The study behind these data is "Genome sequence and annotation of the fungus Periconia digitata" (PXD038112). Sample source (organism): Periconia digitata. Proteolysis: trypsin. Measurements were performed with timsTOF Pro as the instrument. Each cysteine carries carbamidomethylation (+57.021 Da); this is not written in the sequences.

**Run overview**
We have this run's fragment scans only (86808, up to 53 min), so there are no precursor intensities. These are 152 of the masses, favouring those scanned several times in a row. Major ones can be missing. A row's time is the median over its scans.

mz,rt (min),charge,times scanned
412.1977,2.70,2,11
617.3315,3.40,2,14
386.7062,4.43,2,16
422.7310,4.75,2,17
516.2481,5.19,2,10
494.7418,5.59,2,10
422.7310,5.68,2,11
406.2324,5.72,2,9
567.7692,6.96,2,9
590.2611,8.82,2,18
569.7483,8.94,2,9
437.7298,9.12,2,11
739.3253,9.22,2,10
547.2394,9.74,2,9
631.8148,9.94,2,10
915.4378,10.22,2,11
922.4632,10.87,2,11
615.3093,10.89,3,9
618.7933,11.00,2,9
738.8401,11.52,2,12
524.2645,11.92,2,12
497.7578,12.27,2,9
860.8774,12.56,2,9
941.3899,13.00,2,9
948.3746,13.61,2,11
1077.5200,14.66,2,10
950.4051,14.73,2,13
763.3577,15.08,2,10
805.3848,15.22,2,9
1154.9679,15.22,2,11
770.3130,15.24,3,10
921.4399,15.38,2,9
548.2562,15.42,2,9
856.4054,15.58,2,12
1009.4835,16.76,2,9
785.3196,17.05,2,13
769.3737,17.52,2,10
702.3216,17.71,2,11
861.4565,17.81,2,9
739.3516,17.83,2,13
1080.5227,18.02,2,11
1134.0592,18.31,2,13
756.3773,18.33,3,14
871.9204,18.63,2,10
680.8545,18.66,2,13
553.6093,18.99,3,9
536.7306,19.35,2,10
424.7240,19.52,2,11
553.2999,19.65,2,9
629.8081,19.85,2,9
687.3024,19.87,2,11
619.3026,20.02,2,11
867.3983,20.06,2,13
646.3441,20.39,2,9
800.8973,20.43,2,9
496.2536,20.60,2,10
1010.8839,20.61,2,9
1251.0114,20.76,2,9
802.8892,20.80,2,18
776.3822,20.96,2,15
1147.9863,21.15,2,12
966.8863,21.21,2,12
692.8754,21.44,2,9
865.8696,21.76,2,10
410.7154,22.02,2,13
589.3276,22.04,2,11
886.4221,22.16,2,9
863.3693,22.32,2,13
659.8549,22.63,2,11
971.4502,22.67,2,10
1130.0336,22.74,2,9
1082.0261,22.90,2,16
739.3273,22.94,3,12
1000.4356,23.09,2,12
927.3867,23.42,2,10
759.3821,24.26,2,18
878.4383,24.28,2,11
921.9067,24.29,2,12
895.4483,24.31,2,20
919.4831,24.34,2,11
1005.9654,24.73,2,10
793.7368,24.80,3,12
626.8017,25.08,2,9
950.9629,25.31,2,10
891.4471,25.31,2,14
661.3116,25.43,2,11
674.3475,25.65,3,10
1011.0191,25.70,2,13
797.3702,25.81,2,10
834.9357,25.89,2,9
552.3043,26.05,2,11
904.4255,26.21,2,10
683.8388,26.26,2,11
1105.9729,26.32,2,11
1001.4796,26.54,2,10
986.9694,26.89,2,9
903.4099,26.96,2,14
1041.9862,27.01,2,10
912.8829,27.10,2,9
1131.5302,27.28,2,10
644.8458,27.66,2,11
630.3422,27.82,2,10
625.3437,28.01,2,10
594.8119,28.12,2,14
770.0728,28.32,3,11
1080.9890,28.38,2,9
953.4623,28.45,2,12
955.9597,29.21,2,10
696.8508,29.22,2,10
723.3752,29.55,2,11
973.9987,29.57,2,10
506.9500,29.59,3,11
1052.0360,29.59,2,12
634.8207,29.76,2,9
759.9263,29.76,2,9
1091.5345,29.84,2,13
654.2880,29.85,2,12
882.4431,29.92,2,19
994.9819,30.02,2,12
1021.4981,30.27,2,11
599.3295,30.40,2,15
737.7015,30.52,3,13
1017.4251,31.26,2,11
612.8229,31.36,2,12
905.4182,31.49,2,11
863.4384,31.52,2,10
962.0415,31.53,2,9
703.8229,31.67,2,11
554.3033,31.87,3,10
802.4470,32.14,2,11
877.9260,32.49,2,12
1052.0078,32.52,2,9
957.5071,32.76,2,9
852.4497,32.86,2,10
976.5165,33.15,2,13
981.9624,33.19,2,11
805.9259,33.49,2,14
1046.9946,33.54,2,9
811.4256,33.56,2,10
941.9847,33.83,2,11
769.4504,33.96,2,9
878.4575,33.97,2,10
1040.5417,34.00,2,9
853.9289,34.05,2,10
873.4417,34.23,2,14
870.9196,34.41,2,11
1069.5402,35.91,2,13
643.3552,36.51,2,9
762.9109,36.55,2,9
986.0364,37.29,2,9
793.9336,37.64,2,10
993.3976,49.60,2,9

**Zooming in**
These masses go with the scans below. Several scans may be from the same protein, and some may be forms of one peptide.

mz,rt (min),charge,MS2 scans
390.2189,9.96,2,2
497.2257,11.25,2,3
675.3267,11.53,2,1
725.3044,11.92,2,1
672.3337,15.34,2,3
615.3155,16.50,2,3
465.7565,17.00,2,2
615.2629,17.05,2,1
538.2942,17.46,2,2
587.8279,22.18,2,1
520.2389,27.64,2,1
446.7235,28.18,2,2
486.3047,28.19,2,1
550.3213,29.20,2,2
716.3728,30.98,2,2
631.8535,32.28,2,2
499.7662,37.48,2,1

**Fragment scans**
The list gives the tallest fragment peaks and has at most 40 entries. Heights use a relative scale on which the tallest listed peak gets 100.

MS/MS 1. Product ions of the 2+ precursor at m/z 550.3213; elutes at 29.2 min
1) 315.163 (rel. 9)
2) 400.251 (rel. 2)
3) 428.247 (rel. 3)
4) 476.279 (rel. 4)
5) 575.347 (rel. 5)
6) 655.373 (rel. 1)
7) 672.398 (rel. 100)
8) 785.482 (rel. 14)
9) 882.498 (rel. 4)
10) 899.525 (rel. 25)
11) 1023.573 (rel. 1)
Rank 1: SLNLPVSTLR (confidence 0.99)
Annotation: 315.163 -> b3 | 400.251 -> a4 | 428.247 -> b4 | 476.279 -> y4 | 575.347 -> y5 | 655.373 -> y6-NH3 | 672.398 -> y6 | 785.482 -> y7 | 882.498 -> y8-NH3 | 899.525 -> y8

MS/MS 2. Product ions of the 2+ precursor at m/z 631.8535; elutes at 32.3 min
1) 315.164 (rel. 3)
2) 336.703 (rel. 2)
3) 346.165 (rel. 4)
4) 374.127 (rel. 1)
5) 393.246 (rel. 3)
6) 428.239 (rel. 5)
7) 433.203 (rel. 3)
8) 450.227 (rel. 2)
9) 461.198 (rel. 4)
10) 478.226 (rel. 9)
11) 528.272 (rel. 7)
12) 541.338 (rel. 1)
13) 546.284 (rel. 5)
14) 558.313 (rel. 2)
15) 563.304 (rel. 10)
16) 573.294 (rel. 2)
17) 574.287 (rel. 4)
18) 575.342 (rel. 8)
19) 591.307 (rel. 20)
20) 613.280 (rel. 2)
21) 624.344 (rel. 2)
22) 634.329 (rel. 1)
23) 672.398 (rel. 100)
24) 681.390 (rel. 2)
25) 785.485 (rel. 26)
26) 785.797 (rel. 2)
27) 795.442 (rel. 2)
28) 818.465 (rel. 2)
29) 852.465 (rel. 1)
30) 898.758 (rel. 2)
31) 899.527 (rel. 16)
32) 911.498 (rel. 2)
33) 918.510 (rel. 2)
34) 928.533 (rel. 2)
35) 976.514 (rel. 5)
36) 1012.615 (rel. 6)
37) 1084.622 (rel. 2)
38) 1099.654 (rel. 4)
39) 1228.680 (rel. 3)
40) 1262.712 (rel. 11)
Against scan 1, this peptide measures about 163.06 Da heavier. Shared peaks include scan 1's y5, y6, y7 and y8. Moved by the same mass: scan 1's b3 to 478.226 (b4 here), b4 to 591.307 (b5 here).
Rank 1: YSLNLPVSTLR (confidence 0.99)
Annotation: 315.164 -> internal-SLN | 336.703 -> y6^2 | 393.246 -> y7^2 | 461.198 -> b4-NH3 | 478.226 -> b4 | 558.313 -> y5-NH3 | 573.294 -> b5-H2O | 574.287 -> b5-NH3 | 575.342 -> y5 | 591.307 -> b5 | 672.398 -> y6 | 785.485 -> y7 | 899.527 -> y8 | 1012.615 -> y9 | 1099.654 -> y10

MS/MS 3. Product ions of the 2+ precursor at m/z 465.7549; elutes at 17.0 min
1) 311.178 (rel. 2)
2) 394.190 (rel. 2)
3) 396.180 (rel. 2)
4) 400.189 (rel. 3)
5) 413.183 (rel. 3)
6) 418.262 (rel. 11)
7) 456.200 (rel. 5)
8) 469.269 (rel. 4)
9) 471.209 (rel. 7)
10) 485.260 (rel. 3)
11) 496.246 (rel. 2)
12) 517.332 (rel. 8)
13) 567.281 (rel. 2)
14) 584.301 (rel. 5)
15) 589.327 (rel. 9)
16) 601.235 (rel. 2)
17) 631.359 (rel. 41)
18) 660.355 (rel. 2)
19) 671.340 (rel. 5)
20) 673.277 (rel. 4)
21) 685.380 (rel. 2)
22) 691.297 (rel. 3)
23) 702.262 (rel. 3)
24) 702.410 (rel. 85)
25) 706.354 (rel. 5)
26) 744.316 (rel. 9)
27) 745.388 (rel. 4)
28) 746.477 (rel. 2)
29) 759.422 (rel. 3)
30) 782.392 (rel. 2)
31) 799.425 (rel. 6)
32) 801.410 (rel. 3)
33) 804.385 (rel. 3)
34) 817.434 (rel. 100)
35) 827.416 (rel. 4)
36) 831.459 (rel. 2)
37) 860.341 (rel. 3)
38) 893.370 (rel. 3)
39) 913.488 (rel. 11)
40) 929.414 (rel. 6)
Rank 1: LDANVALSK (confidence 0.70) or something unlisted (confidence 0.30)
Annotation: 396.180 -> b4-H2O | 418.262 -> y4 | 517.332 -> y5 | 584.301 -> b6 | 685.380 -> y7-NH3 | 702.410 -> y7 | 799.425 -> y8-H2O | 817.434 -> y8

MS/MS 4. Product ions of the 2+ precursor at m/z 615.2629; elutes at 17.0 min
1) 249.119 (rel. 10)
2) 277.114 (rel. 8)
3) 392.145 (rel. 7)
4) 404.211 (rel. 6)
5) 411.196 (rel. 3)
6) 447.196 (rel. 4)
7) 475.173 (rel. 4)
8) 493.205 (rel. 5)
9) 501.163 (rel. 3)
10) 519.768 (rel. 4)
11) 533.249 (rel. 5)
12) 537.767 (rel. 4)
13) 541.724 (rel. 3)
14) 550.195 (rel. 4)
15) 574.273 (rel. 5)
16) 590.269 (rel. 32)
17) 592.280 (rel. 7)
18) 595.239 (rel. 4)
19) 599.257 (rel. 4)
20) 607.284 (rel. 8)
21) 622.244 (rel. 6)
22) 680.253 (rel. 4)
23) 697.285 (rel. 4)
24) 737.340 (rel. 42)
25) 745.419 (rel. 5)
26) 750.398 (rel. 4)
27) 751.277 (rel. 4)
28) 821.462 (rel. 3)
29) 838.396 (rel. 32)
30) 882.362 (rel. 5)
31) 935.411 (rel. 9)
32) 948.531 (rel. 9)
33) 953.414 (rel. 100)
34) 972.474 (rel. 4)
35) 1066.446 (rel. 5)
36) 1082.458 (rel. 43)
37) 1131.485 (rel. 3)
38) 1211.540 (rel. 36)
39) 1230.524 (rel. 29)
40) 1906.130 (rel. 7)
Rank 1: FEDTFGEEQK (confidence 0.99)
Annotation: 249.119 -> a2 | 277.114 -> b2 | 392.145 -> b3 | 404.211 -> y3 | 475.173 -> b4-H2O | 533.249 -> y4 | 541.724 -> y9^2 | 590.269 -> y5 | 622.244 -> b5-H2O | 697.285 -> b6 | 737.340 -> y6 | 838.396 -> y7 | 935.411 -> y8-H2O | 953.414 -> y8 | 1082.458 -> y9

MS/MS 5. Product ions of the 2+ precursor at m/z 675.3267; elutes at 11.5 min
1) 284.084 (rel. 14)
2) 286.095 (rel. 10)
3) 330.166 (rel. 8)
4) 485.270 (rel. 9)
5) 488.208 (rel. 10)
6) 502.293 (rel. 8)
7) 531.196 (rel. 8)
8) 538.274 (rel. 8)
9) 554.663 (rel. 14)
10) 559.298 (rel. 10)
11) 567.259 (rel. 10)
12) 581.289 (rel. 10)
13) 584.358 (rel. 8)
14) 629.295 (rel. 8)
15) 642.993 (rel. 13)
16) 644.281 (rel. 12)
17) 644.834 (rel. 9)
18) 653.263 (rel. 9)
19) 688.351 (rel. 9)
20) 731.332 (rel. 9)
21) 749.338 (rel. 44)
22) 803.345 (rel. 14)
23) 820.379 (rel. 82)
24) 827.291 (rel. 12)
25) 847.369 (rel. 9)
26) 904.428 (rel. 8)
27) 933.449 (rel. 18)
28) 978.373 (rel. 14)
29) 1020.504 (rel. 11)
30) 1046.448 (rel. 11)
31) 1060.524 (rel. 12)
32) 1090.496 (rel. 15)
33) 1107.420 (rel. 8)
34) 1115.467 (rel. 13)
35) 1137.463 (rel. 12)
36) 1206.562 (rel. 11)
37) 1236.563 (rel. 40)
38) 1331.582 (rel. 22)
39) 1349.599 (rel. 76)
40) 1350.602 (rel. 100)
Rank 1: LTDSLASSQGENK (confidence 0.99)
Annotation: 330.166 -> b3 | 688.351 -> b7 | 731.332 -> y7-H2O | 749.338 -> y7 | 803.345 -> y8-NH3 | 820.379 -> y8 | 933.449 -> y9 | 1020.504 -> y10 | 1236.563 -> y12

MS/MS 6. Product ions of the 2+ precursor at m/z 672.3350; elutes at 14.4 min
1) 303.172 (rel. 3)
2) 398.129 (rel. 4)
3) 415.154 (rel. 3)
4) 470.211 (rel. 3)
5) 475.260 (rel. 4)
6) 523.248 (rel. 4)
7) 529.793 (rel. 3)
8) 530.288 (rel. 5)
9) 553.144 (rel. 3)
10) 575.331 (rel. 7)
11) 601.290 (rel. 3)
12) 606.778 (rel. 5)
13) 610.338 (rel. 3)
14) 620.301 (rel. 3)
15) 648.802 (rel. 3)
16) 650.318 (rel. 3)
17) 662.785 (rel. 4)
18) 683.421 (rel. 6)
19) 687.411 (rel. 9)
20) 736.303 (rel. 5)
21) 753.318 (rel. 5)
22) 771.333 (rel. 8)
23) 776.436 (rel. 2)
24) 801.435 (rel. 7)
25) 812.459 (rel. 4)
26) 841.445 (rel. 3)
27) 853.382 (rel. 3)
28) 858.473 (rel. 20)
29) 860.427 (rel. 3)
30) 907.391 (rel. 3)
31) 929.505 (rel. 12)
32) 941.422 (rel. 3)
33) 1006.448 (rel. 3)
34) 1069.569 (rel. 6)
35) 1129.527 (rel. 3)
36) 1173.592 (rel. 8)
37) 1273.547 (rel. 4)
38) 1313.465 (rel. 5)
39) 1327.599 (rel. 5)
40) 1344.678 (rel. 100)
Rank 1: GNDQAGNIVATAGR (confidence 0.90)
Annotation: 303.172 -> y3 | 398.129 -> b4-NH3 | 415.154 -> b4 | 475.260 -> y5 | 687.411 -> y7 | 753.318 -> b8-NH3 | 841.445 -> y9-NH3 | 858.473 -> y9 | 929.505 -> y10

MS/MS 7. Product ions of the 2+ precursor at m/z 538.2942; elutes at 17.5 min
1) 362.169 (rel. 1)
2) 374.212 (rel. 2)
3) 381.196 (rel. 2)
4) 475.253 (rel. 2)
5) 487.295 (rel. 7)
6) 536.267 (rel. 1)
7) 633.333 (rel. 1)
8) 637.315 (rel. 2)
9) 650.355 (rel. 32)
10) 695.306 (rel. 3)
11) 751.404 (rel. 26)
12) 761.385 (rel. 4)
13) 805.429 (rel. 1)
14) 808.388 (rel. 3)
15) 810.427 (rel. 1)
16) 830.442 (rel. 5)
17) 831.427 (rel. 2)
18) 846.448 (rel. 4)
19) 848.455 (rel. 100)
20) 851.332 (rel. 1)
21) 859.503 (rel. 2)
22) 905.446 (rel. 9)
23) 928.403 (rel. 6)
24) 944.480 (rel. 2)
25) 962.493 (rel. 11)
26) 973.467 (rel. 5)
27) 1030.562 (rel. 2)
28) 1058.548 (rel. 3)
Rank 1: INPTYLAQR (confidence 0.99)
Annotation: 362.169 -> internal-PTY | 374.212 -> y3 | 475.253 -> internal-PTYL | 487.295 -> y4 | 633.333 -> y5-NH3 | 650.355 -> y5 | 751.404 -> y6 | 830.442 -> y7-H2O | 831.427 -> y7-NH3 | 848.455 -> y7 | 944.480 -> y8-H2O | 962.493 -> y8

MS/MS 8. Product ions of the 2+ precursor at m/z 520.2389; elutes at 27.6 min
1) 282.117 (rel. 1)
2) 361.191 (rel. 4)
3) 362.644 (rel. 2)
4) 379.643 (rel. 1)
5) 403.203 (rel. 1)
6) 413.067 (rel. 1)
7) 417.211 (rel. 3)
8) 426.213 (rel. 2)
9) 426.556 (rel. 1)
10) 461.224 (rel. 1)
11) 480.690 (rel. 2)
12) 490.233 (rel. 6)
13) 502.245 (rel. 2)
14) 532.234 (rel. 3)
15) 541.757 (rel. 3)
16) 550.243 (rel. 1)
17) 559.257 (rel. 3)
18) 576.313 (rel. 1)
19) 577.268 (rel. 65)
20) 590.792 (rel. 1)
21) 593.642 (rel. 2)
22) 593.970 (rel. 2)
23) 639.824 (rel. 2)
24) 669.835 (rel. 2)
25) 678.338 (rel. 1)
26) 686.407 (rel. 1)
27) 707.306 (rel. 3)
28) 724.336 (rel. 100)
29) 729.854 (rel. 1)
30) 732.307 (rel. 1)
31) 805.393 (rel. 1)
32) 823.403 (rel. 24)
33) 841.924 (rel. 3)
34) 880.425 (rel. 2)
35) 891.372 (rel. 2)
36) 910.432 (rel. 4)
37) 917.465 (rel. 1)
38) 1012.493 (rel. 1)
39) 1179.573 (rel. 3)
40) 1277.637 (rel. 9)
Rank 1: ESVFSEWR (confidence 0.98)
Annotation: 361.191 -> y2 | 403.203 -> y6-H2O^2 | 490.233 -> y3 | 532.234 -> b5-H2O | 550.243 -> b5 | 559.257 -> y4-H2O | 577.268 -> y4 | 707.306 -> y5-NH3 | 724.336 -> y5 | 805.393 -> y6-H2O | 823.403 -> y6 | 910.432 -> y7

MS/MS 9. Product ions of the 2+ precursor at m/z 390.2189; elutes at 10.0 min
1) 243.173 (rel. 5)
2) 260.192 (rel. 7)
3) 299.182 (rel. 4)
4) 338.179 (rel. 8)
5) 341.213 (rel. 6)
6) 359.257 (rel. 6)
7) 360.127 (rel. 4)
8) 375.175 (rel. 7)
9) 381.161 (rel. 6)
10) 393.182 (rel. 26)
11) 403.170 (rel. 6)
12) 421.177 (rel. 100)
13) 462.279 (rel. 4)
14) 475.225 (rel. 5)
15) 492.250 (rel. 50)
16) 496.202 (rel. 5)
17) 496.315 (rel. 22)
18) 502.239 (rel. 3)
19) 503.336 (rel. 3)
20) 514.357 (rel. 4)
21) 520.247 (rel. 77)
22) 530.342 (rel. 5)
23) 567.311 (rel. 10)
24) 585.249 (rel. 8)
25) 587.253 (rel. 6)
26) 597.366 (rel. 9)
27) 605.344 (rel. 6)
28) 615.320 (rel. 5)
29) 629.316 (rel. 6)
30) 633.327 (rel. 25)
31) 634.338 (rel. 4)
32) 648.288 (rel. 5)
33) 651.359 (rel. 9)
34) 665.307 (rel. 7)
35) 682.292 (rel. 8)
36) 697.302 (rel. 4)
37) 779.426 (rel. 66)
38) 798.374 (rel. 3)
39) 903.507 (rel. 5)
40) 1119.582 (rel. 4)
Rank 1: (-17.03)-QATHVLK (confidence 0.85) or something unlisted (confidence 0.15)
Annotation: 243.173 -> y2-NH3 | 260.192 -> y2 | 299.182 -> y5^2 | 338.179 -> internal-THV | 359.257 -> y3 | 393.182 -> a4 | 403.170 -> b4-H2O | 421.177 -> b4 | 492.250 -> a5 | 496.315 -> y4 | 502.239 -> b5-H2O | 520.247 -> b5 | 597.366 -> y5 | 615.320 -> b6-H2O | 633.327 -> b6 | 779.426 -> prec

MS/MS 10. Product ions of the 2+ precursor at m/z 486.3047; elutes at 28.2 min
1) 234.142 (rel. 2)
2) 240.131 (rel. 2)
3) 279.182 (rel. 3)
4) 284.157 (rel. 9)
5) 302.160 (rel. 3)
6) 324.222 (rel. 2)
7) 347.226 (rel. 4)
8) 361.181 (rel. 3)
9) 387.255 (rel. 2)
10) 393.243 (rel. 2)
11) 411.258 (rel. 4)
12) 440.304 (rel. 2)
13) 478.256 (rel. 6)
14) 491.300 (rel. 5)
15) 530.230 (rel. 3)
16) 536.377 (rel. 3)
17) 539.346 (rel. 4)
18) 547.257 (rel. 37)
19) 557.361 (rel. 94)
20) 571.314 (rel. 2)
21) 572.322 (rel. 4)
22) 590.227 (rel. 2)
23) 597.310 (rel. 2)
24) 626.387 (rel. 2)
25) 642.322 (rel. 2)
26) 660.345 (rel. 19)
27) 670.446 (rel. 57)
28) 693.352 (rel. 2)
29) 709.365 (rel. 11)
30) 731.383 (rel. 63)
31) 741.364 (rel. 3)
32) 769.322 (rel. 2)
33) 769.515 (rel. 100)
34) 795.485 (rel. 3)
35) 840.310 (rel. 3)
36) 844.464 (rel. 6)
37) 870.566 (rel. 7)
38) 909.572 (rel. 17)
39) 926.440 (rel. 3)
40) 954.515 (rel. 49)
Rank 1: TTVIPIISK (confidence 0.99)
Annotation: 234.142 -> y2 | 279.182 -> y5^2 | 284.157 -> b3-H2O | 347.226 -> y3 | 411.258 -> internal-TVIP | 539.346 -> y5-H2O | 557.361 -> y5 | 670.446 -> y6 | 769.515 -> y7 | 870.566 -> y8

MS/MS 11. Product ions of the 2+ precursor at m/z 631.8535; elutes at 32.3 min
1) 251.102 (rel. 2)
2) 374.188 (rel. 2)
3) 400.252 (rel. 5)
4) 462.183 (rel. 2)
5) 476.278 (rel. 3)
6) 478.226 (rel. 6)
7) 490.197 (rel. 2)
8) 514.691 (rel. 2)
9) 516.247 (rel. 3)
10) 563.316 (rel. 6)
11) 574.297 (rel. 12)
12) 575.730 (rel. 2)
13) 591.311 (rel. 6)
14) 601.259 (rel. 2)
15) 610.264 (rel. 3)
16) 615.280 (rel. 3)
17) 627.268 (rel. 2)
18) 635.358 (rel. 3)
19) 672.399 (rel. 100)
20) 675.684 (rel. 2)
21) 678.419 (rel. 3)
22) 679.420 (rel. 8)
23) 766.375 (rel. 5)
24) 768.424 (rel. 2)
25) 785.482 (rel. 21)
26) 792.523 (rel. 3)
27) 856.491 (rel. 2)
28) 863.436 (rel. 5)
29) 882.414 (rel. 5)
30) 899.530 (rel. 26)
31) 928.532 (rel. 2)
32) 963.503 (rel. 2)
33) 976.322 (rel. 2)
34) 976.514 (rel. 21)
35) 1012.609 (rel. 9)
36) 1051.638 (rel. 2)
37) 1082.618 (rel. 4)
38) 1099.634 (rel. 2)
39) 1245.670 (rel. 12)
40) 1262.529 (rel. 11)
The same precursor as scan 2 and at about the same time. Shared peaks include scan 2's b4, b5, y6, y7, y8, y9 and y10.
Rank 1: YSLNLPVSTLR (confidence 0.99)
Annotation: 251.102 -> b2 | 476.278 -> y4 | 478.226 -> b4 | 563.316 -> a5 | 591.311 -> b5 | 672.399 -> y6 | 785.482 -> y7 | 899.530 -> y8 | 1012.609 -> y9 | 1082.618 -> y10-NH3 | 1099.634 -> y10

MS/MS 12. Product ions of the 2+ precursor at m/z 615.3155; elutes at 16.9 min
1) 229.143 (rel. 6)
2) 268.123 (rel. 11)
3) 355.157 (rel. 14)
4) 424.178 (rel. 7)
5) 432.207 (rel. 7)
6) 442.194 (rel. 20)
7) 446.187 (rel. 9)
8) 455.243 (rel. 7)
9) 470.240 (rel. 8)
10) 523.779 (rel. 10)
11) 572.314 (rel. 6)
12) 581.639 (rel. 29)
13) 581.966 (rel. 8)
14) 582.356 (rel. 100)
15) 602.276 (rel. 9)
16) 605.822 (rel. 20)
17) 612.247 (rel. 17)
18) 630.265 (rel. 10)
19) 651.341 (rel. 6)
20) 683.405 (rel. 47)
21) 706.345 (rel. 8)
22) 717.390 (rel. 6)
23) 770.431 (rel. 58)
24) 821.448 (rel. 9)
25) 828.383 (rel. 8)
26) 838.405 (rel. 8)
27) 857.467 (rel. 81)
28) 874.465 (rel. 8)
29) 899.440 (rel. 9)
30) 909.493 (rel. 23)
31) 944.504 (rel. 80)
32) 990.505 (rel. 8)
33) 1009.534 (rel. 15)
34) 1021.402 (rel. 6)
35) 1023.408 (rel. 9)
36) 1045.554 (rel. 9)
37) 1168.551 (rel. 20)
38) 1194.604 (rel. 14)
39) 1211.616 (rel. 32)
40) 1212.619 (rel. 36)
Rank 1: (+42.01)-AATSSSTPPLQK (confidence 0.99)
Annotation: 268.123 -> b3-H2O | 355.157 -> b4-H2O | 442.194 -> b5-H2O | 582.356 -> y5 | 630.265 -> b7-H2O | 683.405 -> y6 | 770.431 -> y7 | 857.467 -> y8 | 944.504 -> y9 | 1045.554 -> y10

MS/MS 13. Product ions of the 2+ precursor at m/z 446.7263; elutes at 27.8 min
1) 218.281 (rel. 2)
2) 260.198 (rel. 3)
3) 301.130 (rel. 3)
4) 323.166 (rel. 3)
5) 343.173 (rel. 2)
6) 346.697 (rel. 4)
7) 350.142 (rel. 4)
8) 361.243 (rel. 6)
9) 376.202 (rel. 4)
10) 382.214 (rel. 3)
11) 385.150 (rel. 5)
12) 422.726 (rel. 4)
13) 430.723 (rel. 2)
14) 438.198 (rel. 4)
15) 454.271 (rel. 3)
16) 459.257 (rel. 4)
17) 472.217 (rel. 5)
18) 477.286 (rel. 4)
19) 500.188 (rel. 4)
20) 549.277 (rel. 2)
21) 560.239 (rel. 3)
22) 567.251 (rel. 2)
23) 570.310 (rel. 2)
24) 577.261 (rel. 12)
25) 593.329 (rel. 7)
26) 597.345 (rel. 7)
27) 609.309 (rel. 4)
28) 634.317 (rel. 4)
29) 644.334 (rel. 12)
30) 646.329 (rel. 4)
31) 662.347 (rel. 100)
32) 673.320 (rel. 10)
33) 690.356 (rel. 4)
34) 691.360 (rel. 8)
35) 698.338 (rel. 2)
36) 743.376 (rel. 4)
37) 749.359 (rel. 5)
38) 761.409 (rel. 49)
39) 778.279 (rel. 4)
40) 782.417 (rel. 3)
Rank 1: MVWDTLK (confidence 0.30) or something unlisted (confidence 0.70)
Annotation: 260.198 -> y2 | 323.166 -> y5-NH3^2 | 361.243 -> y3 | 644.334 -> y5-H2O | 662.347 -> y5 | 761.409 -> y6

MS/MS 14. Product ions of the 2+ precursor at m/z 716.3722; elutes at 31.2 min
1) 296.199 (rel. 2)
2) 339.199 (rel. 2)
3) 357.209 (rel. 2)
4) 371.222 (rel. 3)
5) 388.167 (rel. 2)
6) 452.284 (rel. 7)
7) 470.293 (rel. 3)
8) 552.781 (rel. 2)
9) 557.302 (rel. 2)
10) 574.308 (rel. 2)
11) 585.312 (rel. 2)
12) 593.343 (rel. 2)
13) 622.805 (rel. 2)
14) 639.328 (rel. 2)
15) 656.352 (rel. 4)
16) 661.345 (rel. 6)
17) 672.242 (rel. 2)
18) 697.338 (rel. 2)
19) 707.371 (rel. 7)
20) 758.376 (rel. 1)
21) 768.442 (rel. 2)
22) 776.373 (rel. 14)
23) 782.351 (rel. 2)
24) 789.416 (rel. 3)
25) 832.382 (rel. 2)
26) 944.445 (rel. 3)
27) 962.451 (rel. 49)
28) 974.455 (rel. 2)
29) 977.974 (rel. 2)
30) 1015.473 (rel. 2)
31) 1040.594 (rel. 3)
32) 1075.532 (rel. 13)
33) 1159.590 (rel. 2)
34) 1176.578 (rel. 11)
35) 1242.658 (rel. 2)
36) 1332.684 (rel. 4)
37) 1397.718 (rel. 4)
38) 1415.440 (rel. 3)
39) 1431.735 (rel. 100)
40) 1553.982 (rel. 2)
Rank 1: VGVTLWDSQGLEK (confidence 0.99)
Annotation: 339.199 -> b4-H2O | 357.209 -> b4 | 371.222 -> y3-H2O | 452.284 -> b5-H2O | 470.293 -> b5 | 574.308 -> y5 | 661.345 -> y6 | 707.371 -> prec-H2O^2 | 776.373 -> y7 | 944.445 -> y8-H2O | 962.451 -> y8 | 1075.532 -> y9 | 1176.578 -> y10 | 1431.735 -> prec

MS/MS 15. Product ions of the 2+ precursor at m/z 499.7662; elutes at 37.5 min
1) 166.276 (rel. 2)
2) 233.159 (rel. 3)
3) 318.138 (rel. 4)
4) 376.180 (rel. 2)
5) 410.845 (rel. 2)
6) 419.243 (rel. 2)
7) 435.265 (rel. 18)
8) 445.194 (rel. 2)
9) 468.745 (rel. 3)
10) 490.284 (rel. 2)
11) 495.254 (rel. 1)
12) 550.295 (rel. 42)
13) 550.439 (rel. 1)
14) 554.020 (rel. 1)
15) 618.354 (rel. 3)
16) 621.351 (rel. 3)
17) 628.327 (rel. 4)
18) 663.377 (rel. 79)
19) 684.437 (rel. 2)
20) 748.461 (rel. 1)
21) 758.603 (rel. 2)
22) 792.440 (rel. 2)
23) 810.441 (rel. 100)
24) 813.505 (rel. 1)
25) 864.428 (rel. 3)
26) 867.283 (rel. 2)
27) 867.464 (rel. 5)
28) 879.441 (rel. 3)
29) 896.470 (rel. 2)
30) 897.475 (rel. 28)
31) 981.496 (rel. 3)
Rank 1: TSFIDFLR (confidence 0.99)
Annotation: 318.138 -> b3-H2O | 435.265 -> y3 | 550.295 -> y4 | 663.377 -> y5 | 792.440 -> y6-H2O | 810.441 -> y6 | 897.475 -> y7

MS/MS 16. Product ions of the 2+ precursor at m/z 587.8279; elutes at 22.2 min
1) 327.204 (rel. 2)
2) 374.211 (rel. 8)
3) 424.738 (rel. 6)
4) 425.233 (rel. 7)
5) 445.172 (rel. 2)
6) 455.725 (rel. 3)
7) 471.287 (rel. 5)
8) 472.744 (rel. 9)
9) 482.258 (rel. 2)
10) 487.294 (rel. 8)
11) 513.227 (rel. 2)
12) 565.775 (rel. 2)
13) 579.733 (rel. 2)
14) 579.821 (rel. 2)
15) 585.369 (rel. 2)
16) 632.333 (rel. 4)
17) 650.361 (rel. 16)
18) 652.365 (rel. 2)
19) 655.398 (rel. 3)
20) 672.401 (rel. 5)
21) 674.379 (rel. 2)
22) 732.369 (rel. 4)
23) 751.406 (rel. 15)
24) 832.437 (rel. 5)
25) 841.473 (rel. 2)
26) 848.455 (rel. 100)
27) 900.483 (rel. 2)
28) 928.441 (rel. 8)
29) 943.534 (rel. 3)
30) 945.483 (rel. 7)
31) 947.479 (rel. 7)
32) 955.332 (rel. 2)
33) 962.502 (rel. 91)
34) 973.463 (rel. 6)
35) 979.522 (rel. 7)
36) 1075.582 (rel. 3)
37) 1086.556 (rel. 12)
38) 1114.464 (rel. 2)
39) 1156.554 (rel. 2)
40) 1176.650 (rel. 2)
Against scan 7, the neutral mass is about 99.07 Da heavier. Shared peaks include that scan's y3, y4, y5, y6, y7 and y8.
Rank 1: VINPTYLAQR (confidence 0.99)
Annotation: 327.204 -> b3 | 374.211 -> y3 | 424.738 -> y7^2 | 472.744 -> y8-H2O^2 | 487.294 -> y4 | 650.361 -> y5 | 751.406 -> y6 | 848.455 -> y7 | 945.483 -> y8-NH3 | 962.502 -> y8 | 1075.582 -> y9

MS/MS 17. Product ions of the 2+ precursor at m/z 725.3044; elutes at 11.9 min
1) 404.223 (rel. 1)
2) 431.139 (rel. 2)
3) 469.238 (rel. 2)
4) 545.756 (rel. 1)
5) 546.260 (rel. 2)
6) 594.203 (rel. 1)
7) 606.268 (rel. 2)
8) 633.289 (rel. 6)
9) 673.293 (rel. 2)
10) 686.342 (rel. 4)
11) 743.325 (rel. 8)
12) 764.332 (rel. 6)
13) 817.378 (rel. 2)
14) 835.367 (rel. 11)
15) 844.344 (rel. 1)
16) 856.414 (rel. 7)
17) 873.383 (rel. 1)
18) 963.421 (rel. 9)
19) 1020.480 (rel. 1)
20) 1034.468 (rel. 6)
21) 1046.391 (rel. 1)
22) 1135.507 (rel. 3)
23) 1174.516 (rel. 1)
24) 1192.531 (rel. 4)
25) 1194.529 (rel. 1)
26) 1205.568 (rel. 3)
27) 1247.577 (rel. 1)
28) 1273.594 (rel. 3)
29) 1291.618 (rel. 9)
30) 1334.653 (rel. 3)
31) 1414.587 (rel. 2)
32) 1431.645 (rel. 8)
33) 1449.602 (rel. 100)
Rank 1: DEDAYIHSDAEGK (confidence 0.90)
Annotation: 431.139 -> b4 | 545.756 -> y10^2 | 594.203 -> b5 | 606.268 -> y6 | 743.325 -> y7 | 844.344 -> b7 | 856.414 -> y8 | 1046.391 -> b9 | 1449.602 -> prec
Probable second peptide in the scan: SAVGTAQAMSGDQAR/2 at m/z 725.34, with 546.260 -> y5 | 633.289 -> y6 | 686.342 -> b8 | 764.332 -> y7 | 817.378 -> b9 | 835.367 -> y8 | 963.421 -> y9 | 1034.468 -> y10 | 1135.507 -> y11 | 1192.531 -> y12

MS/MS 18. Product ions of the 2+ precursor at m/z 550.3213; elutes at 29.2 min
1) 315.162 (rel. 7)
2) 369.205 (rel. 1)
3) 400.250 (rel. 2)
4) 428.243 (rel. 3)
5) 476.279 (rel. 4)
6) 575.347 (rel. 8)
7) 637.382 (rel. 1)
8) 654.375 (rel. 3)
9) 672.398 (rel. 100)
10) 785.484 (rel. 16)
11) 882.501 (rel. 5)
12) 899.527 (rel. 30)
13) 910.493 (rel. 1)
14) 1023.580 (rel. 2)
The same precursor as scan 1 and at about the same time. Shared peaks include that scan's b3, b4, y4, y5, y6, y7 and y8.
Rank 1: SLNLPVSTLR (confidence 0.99)
Annotation: 315.162 -> b3 | 400.250 -> a4 | 428.243 -> b4 | 476.279 -> y4 | 575.347 -> y5 | 672.398 -> y6 | 785.484 -> y7 | 882.501 -> y8-NH3 | 899.527 -> y8

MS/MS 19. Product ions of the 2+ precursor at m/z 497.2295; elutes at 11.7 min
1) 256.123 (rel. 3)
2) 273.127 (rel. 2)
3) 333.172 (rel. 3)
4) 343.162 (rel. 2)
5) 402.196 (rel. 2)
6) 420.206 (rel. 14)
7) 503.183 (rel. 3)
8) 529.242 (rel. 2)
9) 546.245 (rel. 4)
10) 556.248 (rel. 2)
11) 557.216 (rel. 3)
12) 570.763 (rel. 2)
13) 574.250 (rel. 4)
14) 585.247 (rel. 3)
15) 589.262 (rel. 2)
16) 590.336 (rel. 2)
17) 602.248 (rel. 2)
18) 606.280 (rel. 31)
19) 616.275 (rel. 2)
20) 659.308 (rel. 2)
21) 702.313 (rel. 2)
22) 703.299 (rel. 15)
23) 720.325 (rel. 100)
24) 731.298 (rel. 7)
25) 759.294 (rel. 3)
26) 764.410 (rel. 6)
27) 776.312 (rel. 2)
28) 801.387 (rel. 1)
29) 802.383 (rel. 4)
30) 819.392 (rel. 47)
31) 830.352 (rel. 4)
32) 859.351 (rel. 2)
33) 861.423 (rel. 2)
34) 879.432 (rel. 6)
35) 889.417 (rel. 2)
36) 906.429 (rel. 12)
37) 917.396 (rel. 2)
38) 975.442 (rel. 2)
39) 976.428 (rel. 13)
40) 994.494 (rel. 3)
Rank 1: SSVNWSDAK (confidence 0.99)
Annotation: 256.123 -> b3-H2O | 333.172 -> y3 | 402.196 -> y4-H2O | 420.206 -> y4 | 503.183 -> internal-NWSD | 556.248 -> b5-H2O | 574.250 -> b5 | 589.262 -> y5-NH3 | 606.280 -> y5 | 702.313 -> y6-H2O | 703.299 -> y6-NH3 | 720.325 -> y6 | 759.294 -> b7-NH3 | 776.312 -> b7 | 801.387 -> y7-H2O | 819.392 -> y7 | 906.429 -> y8

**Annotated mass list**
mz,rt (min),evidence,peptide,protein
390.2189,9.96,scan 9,(-17.03)-QATHVLK,NADH dehydrogenase [ubiquinone] 1 alpha subcomplex subunit 6 (A0A9W4XJ82)
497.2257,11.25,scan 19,SSVNWSDAK,NADH dehydrogenase [ubiquinone] 1 alpha subcomplex subunit 6 (A0A9W4XJ82)
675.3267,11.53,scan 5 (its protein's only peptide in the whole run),LTDSLASSQGENK,Monopolin complex subunit Csm1/Pcs1 C-terminal domain-containing protein (A0A9W4UKU4) (rests on one peptide)
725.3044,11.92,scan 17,DEDAYIHSDAEGK,Septin-type G domain-containing protein (A0A9W4UGA9)
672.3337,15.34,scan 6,GNDQAGNIVATAGR,WD40 repeat-like protein (A0A9W4XF86)
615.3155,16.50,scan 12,(+42.01)-AATSSSTPPLQK,Septin-type G domain-containing protein (A0A9W4UGA9)
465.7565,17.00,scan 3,LDANVALSK (uncertain),"Septin-type G domain-containing protein (A0A9W4UGA9), if the peptide is right"
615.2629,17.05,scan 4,FEDTFGEEQK,Septin-type G domain-containing protein (A0A9W4UGA9)
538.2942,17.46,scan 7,INPTYLAQR,NADH dehydrogenase [ubiquinone] 1 alpha subcomplex subunit 6 (A0A9W4XJ82)
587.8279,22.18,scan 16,VINPTYLAQR,NADH dehydrogenase [ubiquinone] 1 alpha subcomplex subunit 6 (A0A9W4XJ82)
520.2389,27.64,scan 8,ESVFSEWR,Septin-type G domain-containing protein (A0A9W4UGA9)
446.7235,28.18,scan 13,MVWDTLK (only a guess),"Septin-type G domain-containing protein (A0A9W4UGA9), if the peptide is right"
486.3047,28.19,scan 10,TTVIPIISK,Septin-type G domain-containing protein (A0A9W4UGA9)
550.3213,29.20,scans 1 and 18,SLNLPVSTLR,NADH dehydrogenase [ubiquinone] 1 alpha subcomplex subunit 6 (A0A9W4XJ82)
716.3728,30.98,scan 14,VGVTLWDSQGLEK,Septin-type G domain-containing protein (A0A9W4UGA9)
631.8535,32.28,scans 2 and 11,YSLNLPVSTLR,NADH dehydrogenase [ubiquinone] 1 alpha subcomplex subunit 6 (A0A9W4XJ82)
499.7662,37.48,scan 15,TSFIDFLR,Septin-type G domain-containing protein (A0A9W4UGA9)

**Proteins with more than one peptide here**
- Scans 1, 2, 7, 9, 11, 16, 18 and 19: 6 peptides of NADH dehydrogenase [ubiquinone] 1 alpha subcomplex subunit 6 (PDIGIT_LOCUS7001, A0A9W4XJ82). These scans cover residues 2-11, 14-22, 43-53 and 92-98 of its 126 residues.
- Scans 4, 8, 10, 12, 14, 15 and 17: 7 peptides of Septin-type G domain-containing protein (PDIGIT_LOCUS8741, A0A9W4UGA9). These scans cover residues 2-13, 214-221, 262-274, 292-301, 363-371, 424-436 and 536-543 of its 607 residues. Scans 3 and 13 may belong here too.